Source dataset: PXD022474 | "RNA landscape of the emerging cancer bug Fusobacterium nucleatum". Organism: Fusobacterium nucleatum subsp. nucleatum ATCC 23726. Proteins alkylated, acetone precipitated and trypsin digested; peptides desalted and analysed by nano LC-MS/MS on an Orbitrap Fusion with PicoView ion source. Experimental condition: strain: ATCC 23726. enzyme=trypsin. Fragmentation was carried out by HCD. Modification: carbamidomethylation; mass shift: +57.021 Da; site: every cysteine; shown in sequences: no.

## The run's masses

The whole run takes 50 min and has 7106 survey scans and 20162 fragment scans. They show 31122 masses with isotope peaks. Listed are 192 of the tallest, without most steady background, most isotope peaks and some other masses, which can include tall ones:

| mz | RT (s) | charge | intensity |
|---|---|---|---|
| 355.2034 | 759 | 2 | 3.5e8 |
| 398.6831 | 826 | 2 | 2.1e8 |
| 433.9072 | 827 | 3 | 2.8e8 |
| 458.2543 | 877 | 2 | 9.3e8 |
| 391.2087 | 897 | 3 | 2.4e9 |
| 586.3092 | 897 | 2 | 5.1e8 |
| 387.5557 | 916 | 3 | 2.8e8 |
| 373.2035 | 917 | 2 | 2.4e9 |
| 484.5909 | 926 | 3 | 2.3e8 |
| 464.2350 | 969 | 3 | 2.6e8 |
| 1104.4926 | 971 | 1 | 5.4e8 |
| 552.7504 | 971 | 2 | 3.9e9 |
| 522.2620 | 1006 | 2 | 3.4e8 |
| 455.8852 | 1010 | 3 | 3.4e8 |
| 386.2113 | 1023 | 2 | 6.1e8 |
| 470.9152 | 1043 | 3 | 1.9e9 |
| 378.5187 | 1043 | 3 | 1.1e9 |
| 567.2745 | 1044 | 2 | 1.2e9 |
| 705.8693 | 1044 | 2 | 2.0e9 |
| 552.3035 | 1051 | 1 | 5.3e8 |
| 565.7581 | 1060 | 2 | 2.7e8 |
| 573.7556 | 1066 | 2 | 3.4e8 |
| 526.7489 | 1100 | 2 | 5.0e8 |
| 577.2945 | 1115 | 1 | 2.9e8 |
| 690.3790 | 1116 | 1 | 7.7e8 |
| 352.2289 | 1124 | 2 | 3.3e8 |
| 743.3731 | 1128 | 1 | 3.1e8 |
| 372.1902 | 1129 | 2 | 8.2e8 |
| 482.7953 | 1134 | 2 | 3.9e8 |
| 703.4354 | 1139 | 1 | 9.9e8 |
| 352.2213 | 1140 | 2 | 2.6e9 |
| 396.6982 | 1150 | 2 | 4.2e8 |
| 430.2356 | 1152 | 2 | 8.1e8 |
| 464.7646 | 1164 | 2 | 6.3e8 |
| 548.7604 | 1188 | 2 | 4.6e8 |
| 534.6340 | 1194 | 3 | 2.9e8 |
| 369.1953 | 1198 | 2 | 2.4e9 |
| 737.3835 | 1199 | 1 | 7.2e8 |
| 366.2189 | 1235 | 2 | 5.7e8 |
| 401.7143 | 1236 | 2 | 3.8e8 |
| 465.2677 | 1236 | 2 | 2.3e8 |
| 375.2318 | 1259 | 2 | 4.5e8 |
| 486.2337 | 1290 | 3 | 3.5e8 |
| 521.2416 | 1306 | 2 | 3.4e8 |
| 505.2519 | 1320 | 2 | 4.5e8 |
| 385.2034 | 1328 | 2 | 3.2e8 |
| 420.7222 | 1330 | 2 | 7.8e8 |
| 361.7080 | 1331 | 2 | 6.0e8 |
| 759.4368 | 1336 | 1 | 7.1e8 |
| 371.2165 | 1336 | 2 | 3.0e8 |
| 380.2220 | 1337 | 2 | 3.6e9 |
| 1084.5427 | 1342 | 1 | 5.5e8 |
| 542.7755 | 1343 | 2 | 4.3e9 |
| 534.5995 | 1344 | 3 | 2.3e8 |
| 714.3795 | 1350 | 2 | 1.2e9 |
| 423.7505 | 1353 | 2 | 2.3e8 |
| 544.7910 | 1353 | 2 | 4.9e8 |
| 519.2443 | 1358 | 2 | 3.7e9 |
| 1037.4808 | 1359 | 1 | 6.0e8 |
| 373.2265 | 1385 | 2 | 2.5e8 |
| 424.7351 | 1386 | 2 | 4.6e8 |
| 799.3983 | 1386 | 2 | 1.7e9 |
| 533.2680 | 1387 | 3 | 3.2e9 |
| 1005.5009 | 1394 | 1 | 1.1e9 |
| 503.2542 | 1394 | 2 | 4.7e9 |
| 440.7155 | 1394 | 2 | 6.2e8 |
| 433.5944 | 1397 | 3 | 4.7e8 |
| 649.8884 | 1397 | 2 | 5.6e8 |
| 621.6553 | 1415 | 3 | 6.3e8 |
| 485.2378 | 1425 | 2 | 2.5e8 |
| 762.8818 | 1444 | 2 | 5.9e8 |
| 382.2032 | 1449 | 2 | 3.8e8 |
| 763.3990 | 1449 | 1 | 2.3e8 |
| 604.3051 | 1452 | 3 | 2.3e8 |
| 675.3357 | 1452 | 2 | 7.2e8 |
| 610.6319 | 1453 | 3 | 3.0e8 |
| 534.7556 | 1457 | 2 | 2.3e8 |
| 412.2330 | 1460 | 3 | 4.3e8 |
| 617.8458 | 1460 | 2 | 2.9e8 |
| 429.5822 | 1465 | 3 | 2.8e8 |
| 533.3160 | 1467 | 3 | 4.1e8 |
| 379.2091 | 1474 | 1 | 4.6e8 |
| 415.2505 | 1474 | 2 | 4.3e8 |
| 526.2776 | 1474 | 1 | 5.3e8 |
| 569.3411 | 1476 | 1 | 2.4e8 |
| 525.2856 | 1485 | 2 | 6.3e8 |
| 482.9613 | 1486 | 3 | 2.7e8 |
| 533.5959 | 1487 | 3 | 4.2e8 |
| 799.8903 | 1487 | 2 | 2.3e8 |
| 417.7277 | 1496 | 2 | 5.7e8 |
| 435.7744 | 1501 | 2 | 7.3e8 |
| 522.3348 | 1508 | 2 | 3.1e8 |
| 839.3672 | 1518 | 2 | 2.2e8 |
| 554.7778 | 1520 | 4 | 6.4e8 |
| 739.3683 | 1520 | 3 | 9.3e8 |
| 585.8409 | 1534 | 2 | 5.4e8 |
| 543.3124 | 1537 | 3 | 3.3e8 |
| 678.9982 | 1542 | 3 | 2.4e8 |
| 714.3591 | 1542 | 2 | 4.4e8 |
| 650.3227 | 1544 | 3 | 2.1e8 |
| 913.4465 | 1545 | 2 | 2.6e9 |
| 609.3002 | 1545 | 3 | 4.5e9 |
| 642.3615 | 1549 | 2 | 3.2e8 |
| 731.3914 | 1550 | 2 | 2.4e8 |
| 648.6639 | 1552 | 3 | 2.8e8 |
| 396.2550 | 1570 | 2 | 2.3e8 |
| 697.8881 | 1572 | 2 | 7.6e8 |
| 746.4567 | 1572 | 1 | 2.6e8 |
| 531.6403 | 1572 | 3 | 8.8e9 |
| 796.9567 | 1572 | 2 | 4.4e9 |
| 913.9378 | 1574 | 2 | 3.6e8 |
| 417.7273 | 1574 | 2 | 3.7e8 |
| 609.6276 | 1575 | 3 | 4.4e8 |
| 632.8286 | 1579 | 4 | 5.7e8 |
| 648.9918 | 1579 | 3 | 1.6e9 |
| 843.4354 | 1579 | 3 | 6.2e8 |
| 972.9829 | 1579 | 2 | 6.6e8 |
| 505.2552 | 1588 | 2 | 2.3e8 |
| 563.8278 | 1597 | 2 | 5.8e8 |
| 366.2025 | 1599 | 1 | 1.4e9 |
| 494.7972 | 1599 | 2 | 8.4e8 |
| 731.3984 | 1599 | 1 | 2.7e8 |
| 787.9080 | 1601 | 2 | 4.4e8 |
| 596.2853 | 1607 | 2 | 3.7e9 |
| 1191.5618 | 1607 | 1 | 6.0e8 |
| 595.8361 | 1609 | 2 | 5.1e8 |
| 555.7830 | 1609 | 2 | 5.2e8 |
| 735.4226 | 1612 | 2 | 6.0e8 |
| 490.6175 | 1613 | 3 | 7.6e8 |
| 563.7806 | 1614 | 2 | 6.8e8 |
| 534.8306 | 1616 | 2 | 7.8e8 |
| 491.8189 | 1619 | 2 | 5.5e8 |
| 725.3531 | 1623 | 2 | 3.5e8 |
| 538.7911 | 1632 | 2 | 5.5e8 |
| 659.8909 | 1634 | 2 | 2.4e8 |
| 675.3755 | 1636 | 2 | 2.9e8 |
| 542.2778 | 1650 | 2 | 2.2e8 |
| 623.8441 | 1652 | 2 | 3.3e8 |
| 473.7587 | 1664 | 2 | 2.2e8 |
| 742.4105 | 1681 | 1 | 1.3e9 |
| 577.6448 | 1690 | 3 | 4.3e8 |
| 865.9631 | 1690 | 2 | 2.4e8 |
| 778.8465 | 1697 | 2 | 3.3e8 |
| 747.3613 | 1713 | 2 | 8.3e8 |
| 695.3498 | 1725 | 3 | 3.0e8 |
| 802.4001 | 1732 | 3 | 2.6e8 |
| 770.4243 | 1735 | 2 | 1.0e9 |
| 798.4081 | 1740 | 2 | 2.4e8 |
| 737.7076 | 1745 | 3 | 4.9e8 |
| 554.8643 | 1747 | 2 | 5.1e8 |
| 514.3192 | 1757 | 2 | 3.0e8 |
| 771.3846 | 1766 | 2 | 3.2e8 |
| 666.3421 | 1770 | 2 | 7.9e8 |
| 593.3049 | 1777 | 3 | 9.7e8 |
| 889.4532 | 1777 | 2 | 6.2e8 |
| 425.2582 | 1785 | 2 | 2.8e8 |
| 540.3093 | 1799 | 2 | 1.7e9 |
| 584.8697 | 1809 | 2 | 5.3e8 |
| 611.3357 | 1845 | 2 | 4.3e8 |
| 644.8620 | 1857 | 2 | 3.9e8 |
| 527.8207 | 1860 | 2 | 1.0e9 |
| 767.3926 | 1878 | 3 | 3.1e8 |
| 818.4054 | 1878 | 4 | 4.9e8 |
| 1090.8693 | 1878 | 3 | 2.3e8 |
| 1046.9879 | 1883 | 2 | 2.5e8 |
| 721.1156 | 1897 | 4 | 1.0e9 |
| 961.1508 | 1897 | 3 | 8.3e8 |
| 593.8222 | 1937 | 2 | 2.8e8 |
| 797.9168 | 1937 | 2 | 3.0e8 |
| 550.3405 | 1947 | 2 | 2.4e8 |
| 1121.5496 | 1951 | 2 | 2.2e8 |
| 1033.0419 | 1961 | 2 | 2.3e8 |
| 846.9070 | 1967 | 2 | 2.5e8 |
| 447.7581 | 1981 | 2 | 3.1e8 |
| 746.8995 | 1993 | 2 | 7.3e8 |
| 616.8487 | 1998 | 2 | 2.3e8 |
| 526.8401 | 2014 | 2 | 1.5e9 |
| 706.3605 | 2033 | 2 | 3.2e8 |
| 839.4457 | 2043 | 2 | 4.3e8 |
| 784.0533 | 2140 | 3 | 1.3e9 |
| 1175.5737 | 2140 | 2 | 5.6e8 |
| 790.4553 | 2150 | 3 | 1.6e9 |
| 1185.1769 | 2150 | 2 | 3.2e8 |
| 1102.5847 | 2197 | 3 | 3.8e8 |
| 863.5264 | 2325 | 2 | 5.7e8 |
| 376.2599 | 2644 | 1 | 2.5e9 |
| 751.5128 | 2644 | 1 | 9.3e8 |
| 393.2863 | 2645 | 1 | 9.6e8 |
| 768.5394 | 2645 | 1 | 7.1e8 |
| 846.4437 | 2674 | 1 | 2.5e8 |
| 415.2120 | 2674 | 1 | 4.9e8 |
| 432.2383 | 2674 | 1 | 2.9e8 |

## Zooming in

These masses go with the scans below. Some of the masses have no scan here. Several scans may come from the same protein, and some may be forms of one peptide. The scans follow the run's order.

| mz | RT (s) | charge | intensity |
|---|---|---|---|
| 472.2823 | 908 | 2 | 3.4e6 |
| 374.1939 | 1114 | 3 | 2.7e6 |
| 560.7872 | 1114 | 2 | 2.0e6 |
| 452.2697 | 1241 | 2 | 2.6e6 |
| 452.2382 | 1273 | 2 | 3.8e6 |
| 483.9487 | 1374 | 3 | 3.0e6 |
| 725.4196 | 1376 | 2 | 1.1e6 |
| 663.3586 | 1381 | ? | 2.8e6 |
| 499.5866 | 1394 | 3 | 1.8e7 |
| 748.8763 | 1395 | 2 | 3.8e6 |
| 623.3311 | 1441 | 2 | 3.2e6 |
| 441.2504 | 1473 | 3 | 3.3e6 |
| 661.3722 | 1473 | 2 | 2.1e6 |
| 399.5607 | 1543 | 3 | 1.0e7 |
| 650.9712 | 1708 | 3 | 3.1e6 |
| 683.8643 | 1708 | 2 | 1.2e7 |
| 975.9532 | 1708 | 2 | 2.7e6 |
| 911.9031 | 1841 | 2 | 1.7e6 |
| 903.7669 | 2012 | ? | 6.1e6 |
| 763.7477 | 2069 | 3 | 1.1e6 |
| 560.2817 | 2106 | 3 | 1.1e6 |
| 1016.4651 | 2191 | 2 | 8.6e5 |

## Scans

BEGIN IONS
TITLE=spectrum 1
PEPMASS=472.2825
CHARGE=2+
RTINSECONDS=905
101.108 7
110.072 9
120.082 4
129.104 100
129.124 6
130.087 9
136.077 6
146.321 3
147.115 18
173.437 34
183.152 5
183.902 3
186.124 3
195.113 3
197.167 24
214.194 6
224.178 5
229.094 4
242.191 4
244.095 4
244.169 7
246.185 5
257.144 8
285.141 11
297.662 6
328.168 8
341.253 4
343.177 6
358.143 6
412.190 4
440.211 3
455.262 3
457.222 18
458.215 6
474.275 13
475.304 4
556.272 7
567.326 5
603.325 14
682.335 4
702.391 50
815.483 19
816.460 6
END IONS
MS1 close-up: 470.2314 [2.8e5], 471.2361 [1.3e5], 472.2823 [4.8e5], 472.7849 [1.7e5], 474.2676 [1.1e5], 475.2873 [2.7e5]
Labelled peaks: 147.115 -> y1 +K, 246.185 -> y2 +V, 474.275 -> y4 +NN, 603.325 -> y5 +E, 702.391 -> y6 +V, 815.483 -> y7 +I, 242.191 -> b2 +KI, 129.104 -> y1-H2O, 130.087 -> y1-NH3, 224.178 -> b2-H2O, 567.326 -> b5-NH3, 101.108 -> a1, 214.194 -> a2, 328.168 -> internal NNV, 358.143 -> internal ENN
ID: KIVENNVK [99%]
Protein: cysteine-S-conjugate beta-lyase (hly, D5RAN2)

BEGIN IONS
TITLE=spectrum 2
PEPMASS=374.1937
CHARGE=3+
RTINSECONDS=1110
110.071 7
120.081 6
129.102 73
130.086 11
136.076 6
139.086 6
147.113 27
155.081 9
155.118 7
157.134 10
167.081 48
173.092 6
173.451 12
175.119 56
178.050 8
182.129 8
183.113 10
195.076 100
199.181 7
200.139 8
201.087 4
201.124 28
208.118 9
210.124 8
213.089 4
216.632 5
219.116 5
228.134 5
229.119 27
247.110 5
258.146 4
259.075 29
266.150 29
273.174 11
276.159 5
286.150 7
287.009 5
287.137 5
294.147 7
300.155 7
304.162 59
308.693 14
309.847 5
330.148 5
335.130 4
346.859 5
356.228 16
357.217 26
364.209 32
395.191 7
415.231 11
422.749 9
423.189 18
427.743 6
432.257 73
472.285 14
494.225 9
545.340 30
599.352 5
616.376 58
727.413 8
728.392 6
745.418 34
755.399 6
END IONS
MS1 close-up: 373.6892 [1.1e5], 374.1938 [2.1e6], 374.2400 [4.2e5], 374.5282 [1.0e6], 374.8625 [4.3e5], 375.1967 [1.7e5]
Labelled peaks: 175.119 -> y1 +R, 304.162 -> y2 +E, 432.257 -> y3 +K, 216.632 -> y3++, 545.340 -> y4 +L, 273.174 -> y4++, 616.376 -> y5 +A, 308.693 -> y5++, 745.418 -> y6 +E, 422.749 -> y7++ +V, 286.150 -> y2-H2O, 287.137 -> y2-NH3, 415.231 -> y3-NH3, 208.118 -> y3-NH3++, 599.352 -> y5-NH3, 727.413 -> y6-H2O, 728.392 -> y6-NH3, 364.209 -> y6-H2O++, 213.089 -> b2-CH4SO, 259.075 -> b2-H2O, 173.092 -> internal EA-CO, 201.087 -> internal EA, 201.124 -> internal VE-CO, 219.116 -> internal M(ox)V-CO, 229.119 -> internal VE, 247.110 -> internal M(ox)V, 258.146 -> internal KE, 300.155 -> internal VEA
ID: EM(ox)VEALKER [99%]
Protein: cysteine-S-conjugate beta-lyase (hly, D5RAN2)

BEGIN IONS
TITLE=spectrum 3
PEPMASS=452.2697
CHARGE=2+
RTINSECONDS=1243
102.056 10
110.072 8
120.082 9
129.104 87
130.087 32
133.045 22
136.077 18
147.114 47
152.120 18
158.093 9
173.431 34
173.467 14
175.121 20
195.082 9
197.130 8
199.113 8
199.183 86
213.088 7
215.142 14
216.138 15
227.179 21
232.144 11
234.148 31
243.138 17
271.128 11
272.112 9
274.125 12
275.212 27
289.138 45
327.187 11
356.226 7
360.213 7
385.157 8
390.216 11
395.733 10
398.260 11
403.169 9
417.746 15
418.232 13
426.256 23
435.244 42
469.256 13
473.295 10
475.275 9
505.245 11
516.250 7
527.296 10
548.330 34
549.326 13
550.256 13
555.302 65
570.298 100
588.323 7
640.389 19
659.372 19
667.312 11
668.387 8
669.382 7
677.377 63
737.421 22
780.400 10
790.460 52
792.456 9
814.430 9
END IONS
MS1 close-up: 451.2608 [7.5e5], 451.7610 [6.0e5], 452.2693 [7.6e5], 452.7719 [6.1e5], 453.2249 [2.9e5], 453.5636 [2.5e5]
Labelled peaks: 147.114 -> y1 +K, 275.212 -> y2 +K, 435.244 -> y3 +C, 548.330 -> y4 +I, 677.377 -> y5 +E, 790.460 -> y6 +L, 395.733 -> y6++, 227.179 -> b2 +IL, 356.226 -> b3 +E, 129.104 -> y1-H2O, 130.087 -> y1-NH3, 199.183 -> a2, 385.157 -> internal EIC-H2O, 403.169 -> internal EIC, 102.056 -> imm(E), 133.045 -> imm(C(cam))
ID: ILEICKK [99%]
Protein: cysteine-S-conjugate beta-lyase (hly, D5RAN2)

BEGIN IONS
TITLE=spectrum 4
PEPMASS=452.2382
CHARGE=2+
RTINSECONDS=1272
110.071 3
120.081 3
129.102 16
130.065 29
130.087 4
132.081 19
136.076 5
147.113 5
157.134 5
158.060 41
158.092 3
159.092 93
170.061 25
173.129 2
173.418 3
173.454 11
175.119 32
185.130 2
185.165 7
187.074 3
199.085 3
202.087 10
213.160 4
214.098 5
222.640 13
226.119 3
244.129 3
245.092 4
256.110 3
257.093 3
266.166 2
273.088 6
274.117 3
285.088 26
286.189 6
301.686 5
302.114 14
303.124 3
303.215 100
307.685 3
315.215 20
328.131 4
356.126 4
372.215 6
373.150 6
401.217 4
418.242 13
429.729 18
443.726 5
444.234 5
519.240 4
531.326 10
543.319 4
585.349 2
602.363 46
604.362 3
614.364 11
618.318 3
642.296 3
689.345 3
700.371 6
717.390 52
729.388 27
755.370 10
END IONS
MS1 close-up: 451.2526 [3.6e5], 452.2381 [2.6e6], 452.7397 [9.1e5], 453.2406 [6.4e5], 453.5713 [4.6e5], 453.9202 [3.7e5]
Labelled peaks: 175.119 -> y1 +R, 303.215 -> y2 +K, 418.242 -> y3 +D, 531.326 -> y4 +L, 266.166 -> y4++, 602.363 -> y5 +A, 301.686 -> y5++, 717.390 -> y6 +D, 302.114 -> b2 +WD, 373.150 -> b3 +A, 158.092 -> y1-NH3, 286.189 -> y2-NH3, 401.217 -> y3-NH3, 700.371 -> y6-NH3, 274.117 -> a2, 443.726 -> p-NH3++, 157.134 -> internal AL-CO, 185.130 -> internal AL, 187.074 -> internal DA, 244.129 -> internal DK, 159.092 -> imm(W)
ID: WDALDKR [99%]
Protein: cysteine-S-conjugate beta-lyase (hly, D5RAN2)

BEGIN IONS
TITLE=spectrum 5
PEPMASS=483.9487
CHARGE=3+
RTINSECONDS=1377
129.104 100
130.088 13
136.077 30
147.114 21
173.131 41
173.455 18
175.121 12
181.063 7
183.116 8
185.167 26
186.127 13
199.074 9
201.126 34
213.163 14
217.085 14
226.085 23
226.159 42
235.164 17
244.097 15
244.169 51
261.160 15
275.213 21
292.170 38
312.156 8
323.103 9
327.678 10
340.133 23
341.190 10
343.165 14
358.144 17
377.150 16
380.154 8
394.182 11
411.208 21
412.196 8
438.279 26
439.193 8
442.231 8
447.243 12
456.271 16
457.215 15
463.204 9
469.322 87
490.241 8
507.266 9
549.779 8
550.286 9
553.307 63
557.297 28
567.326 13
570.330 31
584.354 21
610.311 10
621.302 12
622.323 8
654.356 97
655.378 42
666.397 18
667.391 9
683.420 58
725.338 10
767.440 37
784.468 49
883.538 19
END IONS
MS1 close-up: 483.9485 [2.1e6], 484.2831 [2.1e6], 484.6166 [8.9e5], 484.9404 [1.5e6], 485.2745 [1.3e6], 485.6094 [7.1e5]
Labelled peaks: 147.114 -> y1 +K, 275.213 -> y2 +K, 438.279 -> y3 +Y, 567.326 -> y4 +E, 654.356 -> y5 +S, 327.678 -> y5++, 767.440 -> y6 +I, 570.330 -> b5, 683.420 -> b6 +I, 883.538 -> b8 +IS, 129.104 -> y1-H2O, 130.088 -> y1-NH3, 550.286 -> y4-NH3, 553.307 -> b5-NH3, 666.397 -> b6-NH3, 343.165 -> internal VEN, 380.154 -> internal SEY, 136.077 -> imm(Y)
ID: KVVENIISEYKK [99%]
Protein: cysteine-S-conjugate beta-lyase (hly, D5RAN2)

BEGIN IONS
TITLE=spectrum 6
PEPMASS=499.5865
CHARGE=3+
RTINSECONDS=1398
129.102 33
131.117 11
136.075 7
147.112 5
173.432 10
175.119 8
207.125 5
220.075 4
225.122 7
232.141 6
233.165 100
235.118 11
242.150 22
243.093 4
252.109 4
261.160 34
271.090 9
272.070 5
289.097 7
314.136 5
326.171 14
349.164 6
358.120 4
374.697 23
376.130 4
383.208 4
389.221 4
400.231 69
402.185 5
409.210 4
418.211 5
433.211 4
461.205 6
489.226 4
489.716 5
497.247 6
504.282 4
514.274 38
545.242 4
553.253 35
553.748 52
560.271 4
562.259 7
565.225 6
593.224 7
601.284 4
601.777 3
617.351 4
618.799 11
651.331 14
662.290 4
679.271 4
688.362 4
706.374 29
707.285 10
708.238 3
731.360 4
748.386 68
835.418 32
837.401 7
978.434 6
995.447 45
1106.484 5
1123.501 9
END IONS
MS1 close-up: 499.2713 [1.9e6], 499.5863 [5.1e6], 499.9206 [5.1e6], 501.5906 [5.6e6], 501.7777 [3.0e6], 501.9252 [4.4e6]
Labelled peaks: 175.119 -> y1 +R, 232.141 -> y2 +G, 400.231 -> y4 +PA, 514.274 -> y5 +N, 651.331 -> y6 +H, 326.171 -> y6++, 748.386 -> y7 +P, 374.697 -> y7++, 835.418 -> y8 +S, 418.211 -> y8++, 995.447 -> y9 +C, 1123.501 -> y10 +Q, 562.259 -> y10++, 618.799 -> y11++ +I, 261.160 -> b2 +LF, 383.208 -> y4-NH3, 497.247 -> y5-NH3, 409.210 -> y8-H2O++, 489.226 -> y9-H2O++, 489.716 -> y9-NH3++, 1106.484 -> y10-NH3, 553.253 -> y10-H2O++, 553.748 -> y10-NH3++, 731.360 -> b6-H2O, 233.165 -> a2, 207.125 -> internal PH-CO, 235.118 -> internal PH, 242.150 -> internal IQ, 252.109 -> internal HN, 289.097 -> internal QC, 349.164 -> internal PHN, 358.120 -> internal QCS-H2O, 376.130 -> internal QCS, 389.221 -> internal FIQ
ID: LFIQCSPHNPAGR [99%]
Protein: cysteine-S-conjugate beta-lyase (hly, D5RAN2)

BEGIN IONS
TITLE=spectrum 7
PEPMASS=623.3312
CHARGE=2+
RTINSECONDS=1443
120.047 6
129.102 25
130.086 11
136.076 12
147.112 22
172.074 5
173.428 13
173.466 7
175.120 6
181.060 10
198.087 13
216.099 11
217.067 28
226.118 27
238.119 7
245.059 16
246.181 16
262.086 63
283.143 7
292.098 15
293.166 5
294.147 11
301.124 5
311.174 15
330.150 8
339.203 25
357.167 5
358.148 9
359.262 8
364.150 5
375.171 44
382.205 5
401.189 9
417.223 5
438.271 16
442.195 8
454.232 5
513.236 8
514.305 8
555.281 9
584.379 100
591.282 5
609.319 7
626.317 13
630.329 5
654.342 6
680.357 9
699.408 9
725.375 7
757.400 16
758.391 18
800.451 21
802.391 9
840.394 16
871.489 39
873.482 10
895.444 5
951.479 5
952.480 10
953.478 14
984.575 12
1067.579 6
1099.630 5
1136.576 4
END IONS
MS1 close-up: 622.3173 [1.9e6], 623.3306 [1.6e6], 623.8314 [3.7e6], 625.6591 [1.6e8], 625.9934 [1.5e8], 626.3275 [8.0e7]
Labelled peaks: 147.112 -> y1 +K, 246.181 -> y2 +V, 359.262 -> y3 +I, 584.379 -> y5 +PQ, 699.408 -> y6 +D, 800.451 -> y7 +T, 871.489 -> y8 +A, 984.575 -> y9 +L, 262.086 -> b2 +M(ox)N, 375.171 -> b3 +L, 129.102 -> y1-H2O, 130.086 -> y1-NH3, 198.087 -> b2-CH4SO, 245.059 -> b2-NH3, 311.174 -> b3-CH4SO, 358.148 -> b3-NH3, 120.047 -> a1, 226.118 -> internal PQ, 339.203 -> internal PQI, 438.271 -> internal PQIV, 442.195 -> internal TDPQ, 454.232 -> internal DPQI
ID: M(ox)NLATDPQIVK [99%]
Protein: cysteine-S-conjugate beta-lyase (hly, D5RAN2)

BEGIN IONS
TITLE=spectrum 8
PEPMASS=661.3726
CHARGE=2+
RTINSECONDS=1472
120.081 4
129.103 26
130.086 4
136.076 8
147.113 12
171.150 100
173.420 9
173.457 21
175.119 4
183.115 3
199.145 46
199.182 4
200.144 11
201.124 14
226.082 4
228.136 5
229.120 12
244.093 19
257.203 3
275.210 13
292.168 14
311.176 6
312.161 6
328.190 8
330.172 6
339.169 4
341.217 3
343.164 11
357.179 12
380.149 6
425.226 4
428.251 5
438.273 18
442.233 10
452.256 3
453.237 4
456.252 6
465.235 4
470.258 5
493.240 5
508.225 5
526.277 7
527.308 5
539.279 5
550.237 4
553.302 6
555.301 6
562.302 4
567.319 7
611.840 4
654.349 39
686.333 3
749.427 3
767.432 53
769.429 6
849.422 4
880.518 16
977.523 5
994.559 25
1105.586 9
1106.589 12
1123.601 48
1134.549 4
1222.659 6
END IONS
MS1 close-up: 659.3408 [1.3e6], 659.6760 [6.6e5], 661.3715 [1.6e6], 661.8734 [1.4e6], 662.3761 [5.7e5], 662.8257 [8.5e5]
Compared with scan 5, this peptide measures about 128.09 Da lighter. Shared peaks include that scan's y1, y2, y3, y4, y5 and y6. Moved by the same mass: scan 5's b5 to 442.233 (b4 here).
Labelled peaks: 147.113 -> y1 +K, 275.210 -> y2 +K, 438.273 -> y3 +Y, 567.319 -> y4 +E, 654.349 -> y5 +S, 767.432 -> y6 +I, 880.518 -> y7 +I, 994.559 -> y8 +N, 1123.601 -> y9 +E, 562.302 -> y9++, 1222.659 -> y10 +V, 611.840 -> y10++, 199.145 -> b2 +VV, 328.190 -> b3 +E, 442.233 -> b4 +N, 129.103 -> y1-H2O, 130.086 -> y1-NH3, 749.427 -> y6-H2O, 977.523 -> y8-NH3, 1105.586 -> y9-H2O, 1106.589 -> y9-NH3, 553.302 -> y9-H2O++, 171.150 -> a2, 183.115 -> internal IS-H2O, 201.124 -> internal IS, 226.082 -> internal EN-H2O, 228.136 -> internal NI, 229.120 -> internal VE, 244.093 -> internal EN, 292.168 -> internal YK, 339.169 -> internal ENI-H2O, 341.217 -> internal NII, 343.164 -> internal VEN, 357.179 -> internal ENI, 380.149 -> internal SEY, 428.251 -> internal NIIS, 136.076 -> imm(Y)
ID: VVENIISEYKK [99%]
Protein: cysteine-S-conjugate beta-lyase (hly, D5RAN2)

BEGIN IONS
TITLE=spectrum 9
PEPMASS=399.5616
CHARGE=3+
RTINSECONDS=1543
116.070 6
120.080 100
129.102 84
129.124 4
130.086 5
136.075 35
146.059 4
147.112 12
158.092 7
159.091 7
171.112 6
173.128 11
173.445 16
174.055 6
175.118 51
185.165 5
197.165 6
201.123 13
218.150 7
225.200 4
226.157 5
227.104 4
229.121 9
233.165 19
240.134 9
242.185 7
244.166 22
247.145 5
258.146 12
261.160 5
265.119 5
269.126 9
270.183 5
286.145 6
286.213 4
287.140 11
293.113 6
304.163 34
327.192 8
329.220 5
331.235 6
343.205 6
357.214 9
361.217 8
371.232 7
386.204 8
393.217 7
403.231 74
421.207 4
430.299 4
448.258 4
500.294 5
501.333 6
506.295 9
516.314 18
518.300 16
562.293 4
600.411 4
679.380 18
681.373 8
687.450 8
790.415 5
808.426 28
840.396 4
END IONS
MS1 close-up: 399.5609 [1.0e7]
Labelled peaks: 175.118 -> y1 +R, 304.163 -> y2 +E, 403.231 -> y3 +V, 516.314 -> y4 +L, 679.380 -> y5 +Y, 808.426 -> y6 +E, 261.160 -> b2 +FL, 518.300 -> b4 +KE, 158.092 -> y1-NH3, 287.140 -> y2-NH3, 386.204 -> y3-NH3, 790.415 -> y6-H2O, 500.294 -> b4-H2O, 233.165 -> a2, 201.123 -> internal VE-CO, 229.121 -> internal VE, 240.134 -> internal KE-H2O, 242.185 -> internal LK, 258.146 -> internal KE, 265.119 -> internal EY-CO, 293.113 -> internal EY, 371.232 -> internal LKE, 421.207 -> internal KEY, 120.080 -> imm(F), 136.075 -> imm(Y)
ID: FLKEYLVER [99%]
Protein: cysteine-S-conjugate beta-lyase (hly, D5RAN2)

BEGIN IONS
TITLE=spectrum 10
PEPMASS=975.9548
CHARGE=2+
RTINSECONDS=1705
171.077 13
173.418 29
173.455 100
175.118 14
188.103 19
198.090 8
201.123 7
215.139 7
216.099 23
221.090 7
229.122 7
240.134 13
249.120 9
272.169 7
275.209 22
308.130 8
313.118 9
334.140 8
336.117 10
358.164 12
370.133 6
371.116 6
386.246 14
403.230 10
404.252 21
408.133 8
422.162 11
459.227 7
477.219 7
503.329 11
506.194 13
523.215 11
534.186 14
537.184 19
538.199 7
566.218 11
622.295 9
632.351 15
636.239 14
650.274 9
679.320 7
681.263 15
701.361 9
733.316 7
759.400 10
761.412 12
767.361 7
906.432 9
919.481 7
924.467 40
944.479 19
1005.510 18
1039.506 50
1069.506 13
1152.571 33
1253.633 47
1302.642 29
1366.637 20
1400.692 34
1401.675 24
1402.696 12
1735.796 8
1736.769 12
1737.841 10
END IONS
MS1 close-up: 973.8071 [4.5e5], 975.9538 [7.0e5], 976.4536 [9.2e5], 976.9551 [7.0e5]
Labelled peaks: 275.209 -> y2 +KK, 404.252 -> y3 +E, 503.329 -> y4 +V, 632.351 -> y5 +E, 761.412 -> y6 +E, 924.467 -> y7 +Y, 1039.506 -> y8 +D, 1152.571 -> y9 +I, 1253.633 -> y10 +T, 1400.692 -> y11 +F, 1735.796 -> y14 +DGY, 216.099 -> b2 +NT, 386.246 -> y3-H2O, 198.090 -> b2-H2O, 313.118 -> b3-H2O, 370.133 -> b4-H2O, 371.116 -> b4-NH3, 534.186 -> b5-NH3, 681.263 -> b6-NH3, 188.103 -> a2, 215.139 -> internal TI, 358.164 -> internal EEV, 537.184 -> internal DYEE
ID: NTDGYFTIDYEEVEKK [99%]
Protein: cysteine-S-conjugate beta-lyase (hly, D5RAN2) (or a close relative)

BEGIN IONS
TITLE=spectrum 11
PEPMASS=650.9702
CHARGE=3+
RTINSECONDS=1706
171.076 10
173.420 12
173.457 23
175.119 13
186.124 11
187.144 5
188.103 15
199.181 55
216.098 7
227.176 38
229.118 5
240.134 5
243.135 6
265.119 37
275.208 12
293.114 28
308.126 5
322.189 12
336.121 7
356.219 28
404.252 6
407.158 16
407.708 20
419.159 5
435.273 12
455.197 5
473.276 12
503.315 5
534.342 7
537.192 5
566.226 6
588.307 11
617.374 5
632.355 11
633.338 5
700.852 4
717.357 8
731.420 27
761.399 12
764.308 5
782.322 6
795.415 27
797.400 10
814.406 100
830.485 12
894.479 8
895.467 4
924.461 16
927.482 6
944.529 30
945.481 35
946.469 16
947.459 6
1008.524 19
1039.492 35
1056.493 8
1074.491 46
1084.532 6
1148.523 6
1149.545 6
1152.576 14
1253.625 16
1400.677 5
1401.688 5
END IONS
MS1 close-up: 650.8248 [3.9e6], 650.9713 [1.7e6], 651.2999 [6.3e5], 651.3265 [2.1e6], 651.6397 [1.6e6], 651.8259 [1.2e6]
Same neutral mass as scan 10, in a different charge state and at about the same time. Shared peaks include that scan's y3, y5, y6, y7, y8, y9, y10 and y11.
Labelled peaks: 275.208 -> y2 +KK, 404.252 -> y3 +E, 503.315 -> y4 +V, 632.355 -> y5 +E, 761.399 -> y6 +E, 924.461 -> y7 +Y, 1039.492 -> y8 +D, 1152.576 -> y9 +I, 1253.625 -> y10 +T, 1400.677 -> y11 +F, 700.852 -> y11++, 216.098 -> b2 +NT, 188.103 -> a2, 1401.688 -> y11 iso1
ID: NTDGYFTIDYEEVEKK [99%]
Protein: cysteine-S-conjugate beta-lyase (hly, D5RAN2) (or a close relative)

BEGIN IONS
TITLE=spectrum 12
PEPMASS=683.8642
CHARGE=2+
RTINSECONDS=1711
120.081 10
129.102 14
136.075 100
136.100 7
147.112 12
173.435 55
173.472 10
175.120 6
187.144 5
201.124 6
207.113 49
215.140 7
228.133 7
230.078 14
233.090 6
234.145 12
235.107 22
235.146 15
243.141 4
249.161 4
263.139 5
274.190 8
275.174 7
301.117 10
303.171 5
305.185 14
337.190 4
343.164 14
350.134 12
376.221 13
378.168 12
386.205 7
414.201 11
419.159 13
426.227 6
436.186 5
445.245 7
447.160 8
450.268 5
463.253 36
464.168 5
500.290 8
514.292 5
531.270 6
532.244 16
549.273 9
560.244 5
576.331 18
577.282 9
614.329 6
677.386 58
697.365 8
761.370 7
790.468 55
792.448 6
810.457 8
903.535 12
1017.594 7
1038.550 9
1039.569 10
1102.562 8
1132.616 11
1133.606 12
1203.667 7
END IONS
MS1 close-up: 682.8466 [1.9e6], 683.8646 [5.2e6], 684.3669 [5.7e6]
Labelled peaks: 147.112 -> y1 +K, 234.145 -> y2 +S, 305.185 -> y3 +A, 376.221 -> y4 +A, 463.253 -> y5 +S, 576.331 -> y6 +I, 677.386 -> y7 +T, 790.468 -> y8 +I, 903.535 -> y9 +L, 1017.594 -> y10 +N, 1132.616 -> y11 +D, 1203.667 -> y12 +A, 235.107 -> b2 +YA, 350.134 -> b3 +D, 1133.606 -> b11, 129.102 -> y1-H2O, 445.245 -> y5-H2O, 500.290 -> y10-H2O++, 447.160 -> b4-NH3, 560.244 -> b5-NH3, 207.113 -> a2, 187.144 -> internal IT-CO, 201.124 -> internal IS, 215.140 -> internal IT, 228.133 -> internal NL, 230.078 -> internal DN, 343.164 -> internal DNL, 414.201 -> internal ADNL, 136.075 -> imm(Y)
ID: YADNLITISAASK [99%]
Protein: cysteine-S-conjugate beta-lyase (hly, D5RAN2)

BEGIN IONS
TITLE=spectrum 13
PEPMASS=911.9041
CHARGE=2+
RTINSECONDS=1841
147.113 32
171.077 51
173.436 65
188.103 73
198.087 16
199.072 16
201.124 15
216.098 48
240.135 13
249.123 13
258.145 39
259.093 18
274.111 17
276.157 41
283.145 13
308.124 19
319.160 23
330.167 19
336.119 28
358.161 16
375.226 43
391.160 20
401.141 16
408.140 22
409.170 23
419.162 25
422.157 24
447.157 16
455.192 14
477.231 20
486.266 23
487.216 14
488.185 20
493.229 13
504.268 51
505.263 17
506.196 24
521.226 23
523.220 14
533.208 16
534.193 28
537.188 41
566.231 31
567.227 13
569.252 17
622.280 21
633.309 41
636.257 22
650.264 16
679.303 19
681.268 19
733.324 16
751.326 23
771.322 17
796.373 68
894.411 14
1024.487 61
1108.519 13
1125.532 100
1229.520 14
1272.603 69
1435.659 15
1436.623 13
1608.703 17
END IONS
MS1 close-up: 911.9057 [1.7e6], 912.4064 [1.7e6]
Relative to scan 11, the neutral mass is about 128.10 Da lighter. Recurring here: that scan's b2. Moved by the same mass: that scan's y2 to 147.113 (y1 here), y3 to 276.157 (y2 here), y4 to 375.226 (y3 here), y5 to 504.268 (y4 here), y6 to 633.309 (y5 here).
Labelled peaks: 147.113 -> y1 +K, 276.157 -> y2 +E, 375.226 -> y3 +V, 504.268 -> y4 +E, 633.309 -> y5 +E, 796.373 -> y6 +Y, 1024.487 -> y8 +ID, 1125.532 -> y9 +T, 1272.603 -> y10 +F, 1435.659 -> y11 +Y, 216.098 -> b2 +NT, 258.145 -> y2-H2O, 1108.519 -> y9-NH3, 198.087 -> b2-H2O, 199.072 -> b2-NH3, 533.208 -> b5-H2O, 894.411 -> b8-H2O, 188.103 -> a2, 249.123 -> internal FT, 259.093 -> internal EE, 330.167 -> internal TID, 336.119 -> internal DGY, 358.161 -> internal EEV, 408.140 -> internal DYE, 422.157 -> internal YEE, 493.229 -> internal TIDY, 521.226 -> internal IDYE, 537.188 -> internal DYEE
ID: NTDGYFTIDYEEVEK [99%]
Protein: cysteine-S-conjugate beta-lyase (hly, D5RAN2) (or a close relative)

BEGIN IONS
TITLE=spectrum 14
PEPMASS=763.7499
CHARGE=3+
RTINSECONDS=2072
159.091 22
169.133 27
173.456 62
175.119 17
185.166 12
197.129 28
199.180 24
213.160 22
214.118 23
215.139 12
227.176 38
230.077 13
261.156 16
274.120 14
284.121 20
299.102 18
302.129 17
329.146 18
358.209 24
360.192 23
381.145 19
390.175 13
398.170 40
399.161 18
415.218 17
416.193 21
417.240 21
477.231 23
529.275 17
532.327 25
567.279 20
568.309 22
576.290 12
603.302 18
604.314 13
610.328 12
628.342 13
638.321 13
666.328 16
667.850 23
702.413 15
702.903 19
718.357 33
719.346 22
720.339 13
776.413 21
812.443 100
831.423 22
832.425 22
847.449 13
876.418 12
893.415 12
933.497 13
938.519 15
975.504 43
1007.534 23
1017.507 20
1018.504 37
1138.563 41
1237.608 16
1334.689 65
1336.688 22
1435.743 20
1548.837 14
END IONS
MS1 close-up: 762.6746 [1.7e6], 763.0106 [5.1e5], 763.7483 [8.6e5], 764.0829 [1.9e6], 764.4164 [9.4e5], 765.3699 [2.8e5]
Labelled peaks: 568.309 -> y5, 812.443 -> y7 +PF, 975.504 -> y8 +Y, 1138.563 -> y9 +Y, 1334.689 -> y11 +PV, 667.850 -> y11++, 1435.743 -> y12 +T, 1548.837 -> y13 +L, 214.118 -> b2 +VN, 329.146 -> b3 +D, 628.342 -> b6 +SVL, 398.170 -> b4-H2O, 610.328 -> b6-H2O, 938.519 -> b9-NH3, 360.192 -> internal PVY, 415.218 -> internal DSVL
ID: VNDSVLILTPVYYPFHNAVK [99%]
Protein: cysteine-S-conjugate beta-lyase (hly, D5RAN2)
Probable second peptide in the scan: GGLNSGFM(ox)IVQYSAASLVSENK, charge 3, m/z 763.38; its peaks: 261.156 -> y2, 477.231 -> y4, 776.413 -> y7, 847.449 -> y8, 893.415 -> b9

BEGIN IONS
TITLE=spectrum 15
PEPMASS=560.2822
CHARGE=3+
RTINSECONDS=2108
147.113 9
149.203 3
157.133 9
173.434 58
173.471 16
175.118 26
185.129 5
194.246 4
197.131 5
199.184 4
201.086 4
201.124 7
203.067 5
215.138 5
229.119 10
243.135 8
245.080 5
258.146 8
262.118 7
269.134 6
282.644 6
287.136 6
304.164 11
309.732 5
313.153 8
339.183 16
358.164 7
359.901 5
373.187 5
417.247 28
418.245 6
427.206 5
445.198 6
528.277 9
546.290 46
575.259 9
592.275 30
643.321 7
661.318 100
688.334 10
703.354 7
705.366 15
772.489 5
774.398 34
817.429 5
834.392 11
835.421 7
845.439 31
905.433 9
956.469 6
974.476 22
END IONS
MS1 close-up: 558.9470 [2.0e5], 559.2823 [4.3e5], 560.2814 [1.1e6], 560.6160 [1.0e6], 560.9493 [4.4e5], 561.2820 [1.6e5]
Labelled peaks: 175.118 -> y1 +R, 304.164 -> y2 +E, 417.247 -> y3 +L, 546.290 -> y4 +E, 661.318 -> y5 +D, 774.398 -> y6 +L, 845.439 -> y7 +A, 974.476 -> y8 +E, 203.067 -> b2 +DS, 445.198 -> b4 +KN, 592.275 -> b5 +F, 705.366 -> b6 +L, 834.392 -> b7 +E, 905.433 -> b8 +A, 688.334 -> b12++, 287.136 -> y2-NH3, 528.277 -> y4-H2O, 956.469 -> y8-H2O, 313.153 -> b3-H2O, 157.133 -> internal AL-CO, 185.129 -> internal AL, 201.086 -> internal EA, 201.124 -> internal LD-CO, 215.138 -> internal LE-CO, 229.119 -> internal LD, 243.135 -> internal LE, 262.118 -> internal NF, 358.164 -> internal LDE
ID: DSKNFLEALDELER [99%]
Protein: Transcription termination/antitermination protein NusA (nusA, D5RDJ3)

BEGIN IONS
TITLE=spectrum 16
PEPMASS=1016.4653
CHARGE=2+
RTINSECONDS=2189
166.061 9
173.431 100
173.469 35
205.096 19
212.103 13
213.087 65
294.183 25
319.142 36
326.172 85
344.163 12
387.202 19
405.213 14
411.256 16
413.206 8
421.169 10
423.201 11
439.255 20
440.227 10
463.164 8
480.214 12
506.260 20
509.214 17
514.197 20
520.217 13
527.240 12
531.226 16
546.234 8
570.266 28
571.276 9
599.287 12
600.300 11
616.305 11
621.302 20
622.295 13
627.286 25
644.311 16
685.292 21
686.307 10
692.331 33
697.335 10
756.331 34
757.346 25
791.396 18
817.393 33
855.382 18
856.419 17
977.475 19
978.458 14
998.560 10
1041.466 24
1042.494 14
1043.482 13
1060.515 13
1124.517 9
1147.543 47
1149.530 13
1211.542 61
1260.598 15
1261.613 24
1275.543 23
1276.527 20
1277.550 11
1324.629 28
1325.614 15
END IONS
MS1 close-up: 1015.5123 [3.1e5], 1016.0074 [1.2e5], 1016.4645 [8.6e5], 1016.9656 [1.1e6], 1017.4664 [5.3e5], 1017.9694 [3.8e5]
Labelled peaks: 294.183 -> y2 +FK, 570.266 -> y4 +M(ox)E, 685.292 -> y5 +D, 756.331 -> y6 +A, 855.382 -> y7 +V, 1041.466 -> y8 +W, 1275.543 -> y10 +SM(ox), 205.096 -> b2 +FG, 319.142 -> b3 +N, 531.226 -> b5 +PD, 644.311 -> b6 +L, 405.213 -> y3-H2O, 506.260 -> y4-CH4SO, 692.331 -> y6-CH4SO, 791.396 -> y7-CH4SO, 977.475 -> y8-CH4SO, 1124.517 -> y9-CH4SO, 1211.542 -> y10-CH4SO, 1324.629 -> y11-CH4SO, 686.307 -> y11-NH3++, 514.197 -> b5-NH3, 627.286 -> b6-NH3, 326.172 -> internal PDL, 439.255 -> internal PDLI
ID: FGNPDLISM(ox)WVADM(ox)EFK [99%]
Protein: cysteine-S-conjugate beta-lyase (hly, D5RAN2)

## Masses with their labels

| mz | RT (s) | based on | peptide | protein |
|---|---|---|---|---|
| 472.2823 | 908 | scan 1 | KIVENNVK | hly |
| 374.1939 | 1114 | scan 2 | EM(ox)VEALKER | hly |
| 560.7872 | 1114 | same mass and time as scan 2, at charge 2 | EM(ox)VEALKER | hly |
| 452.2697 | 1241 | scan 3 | ILEICKK | hly |
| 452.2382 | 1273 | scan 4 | WDALDKR | hly |
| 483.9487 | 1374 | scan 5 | KVVENIISEYKK | hly |
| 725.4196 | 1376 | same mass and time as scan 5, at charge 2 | KVVENIISEYKK | hly |
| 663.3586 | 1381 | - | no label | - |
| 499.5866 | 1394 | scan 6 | LFIQCSPHNPAGR | hly |
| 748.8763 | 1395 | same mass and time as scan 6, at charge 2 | LFIQCSPHNPAGR | hly |
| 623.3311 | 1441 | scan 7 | M(ox)NLATDPQIVK | hly |
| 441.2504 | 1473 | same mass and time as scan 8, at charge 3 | VVENIISEYKK | hly |
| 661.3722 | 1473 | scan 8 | VVENIISEYKK | hly |
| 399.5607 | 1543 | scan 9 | FLKEYLVER | hly |
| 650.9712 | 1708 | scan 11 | NTDGYFTIDYEEVEKK | hly (or a close relative) |
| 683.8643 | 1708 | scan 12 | YADNLITISAASK | hly |
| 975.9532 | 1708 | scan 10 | NTDGYFTIDYEEVEKK | hly (or a close relative) |
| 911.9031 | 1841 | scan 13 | NTDGYFTIDYEEVEK | hly (or a close relative) |
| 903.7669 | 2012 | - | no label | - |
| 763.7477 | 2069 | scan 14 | VNDSVLILTPVYYPFHNAVK | hly |
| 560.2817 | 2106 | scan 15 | DSKNFLEALDELER | nusA |
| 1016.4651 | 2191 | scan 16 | FGNPDLISM(ox)WVADM(ox)EFK | hly |

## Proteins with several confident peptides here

- Scans 1, 2, 3, 4, 5, 6, 7, 8, 9, 10, 11, 12, 13, 14 and 16: 14 peptides of cysteine-S-conjugate beta-lyase (hly, D5RAN2). These scans cover residues 6-14, 22-45, 49-57, 113-132, 145-180, 190-196, 228-240 and 371-393 of its 398 residues. 2 of the peptides could also come from a close relative.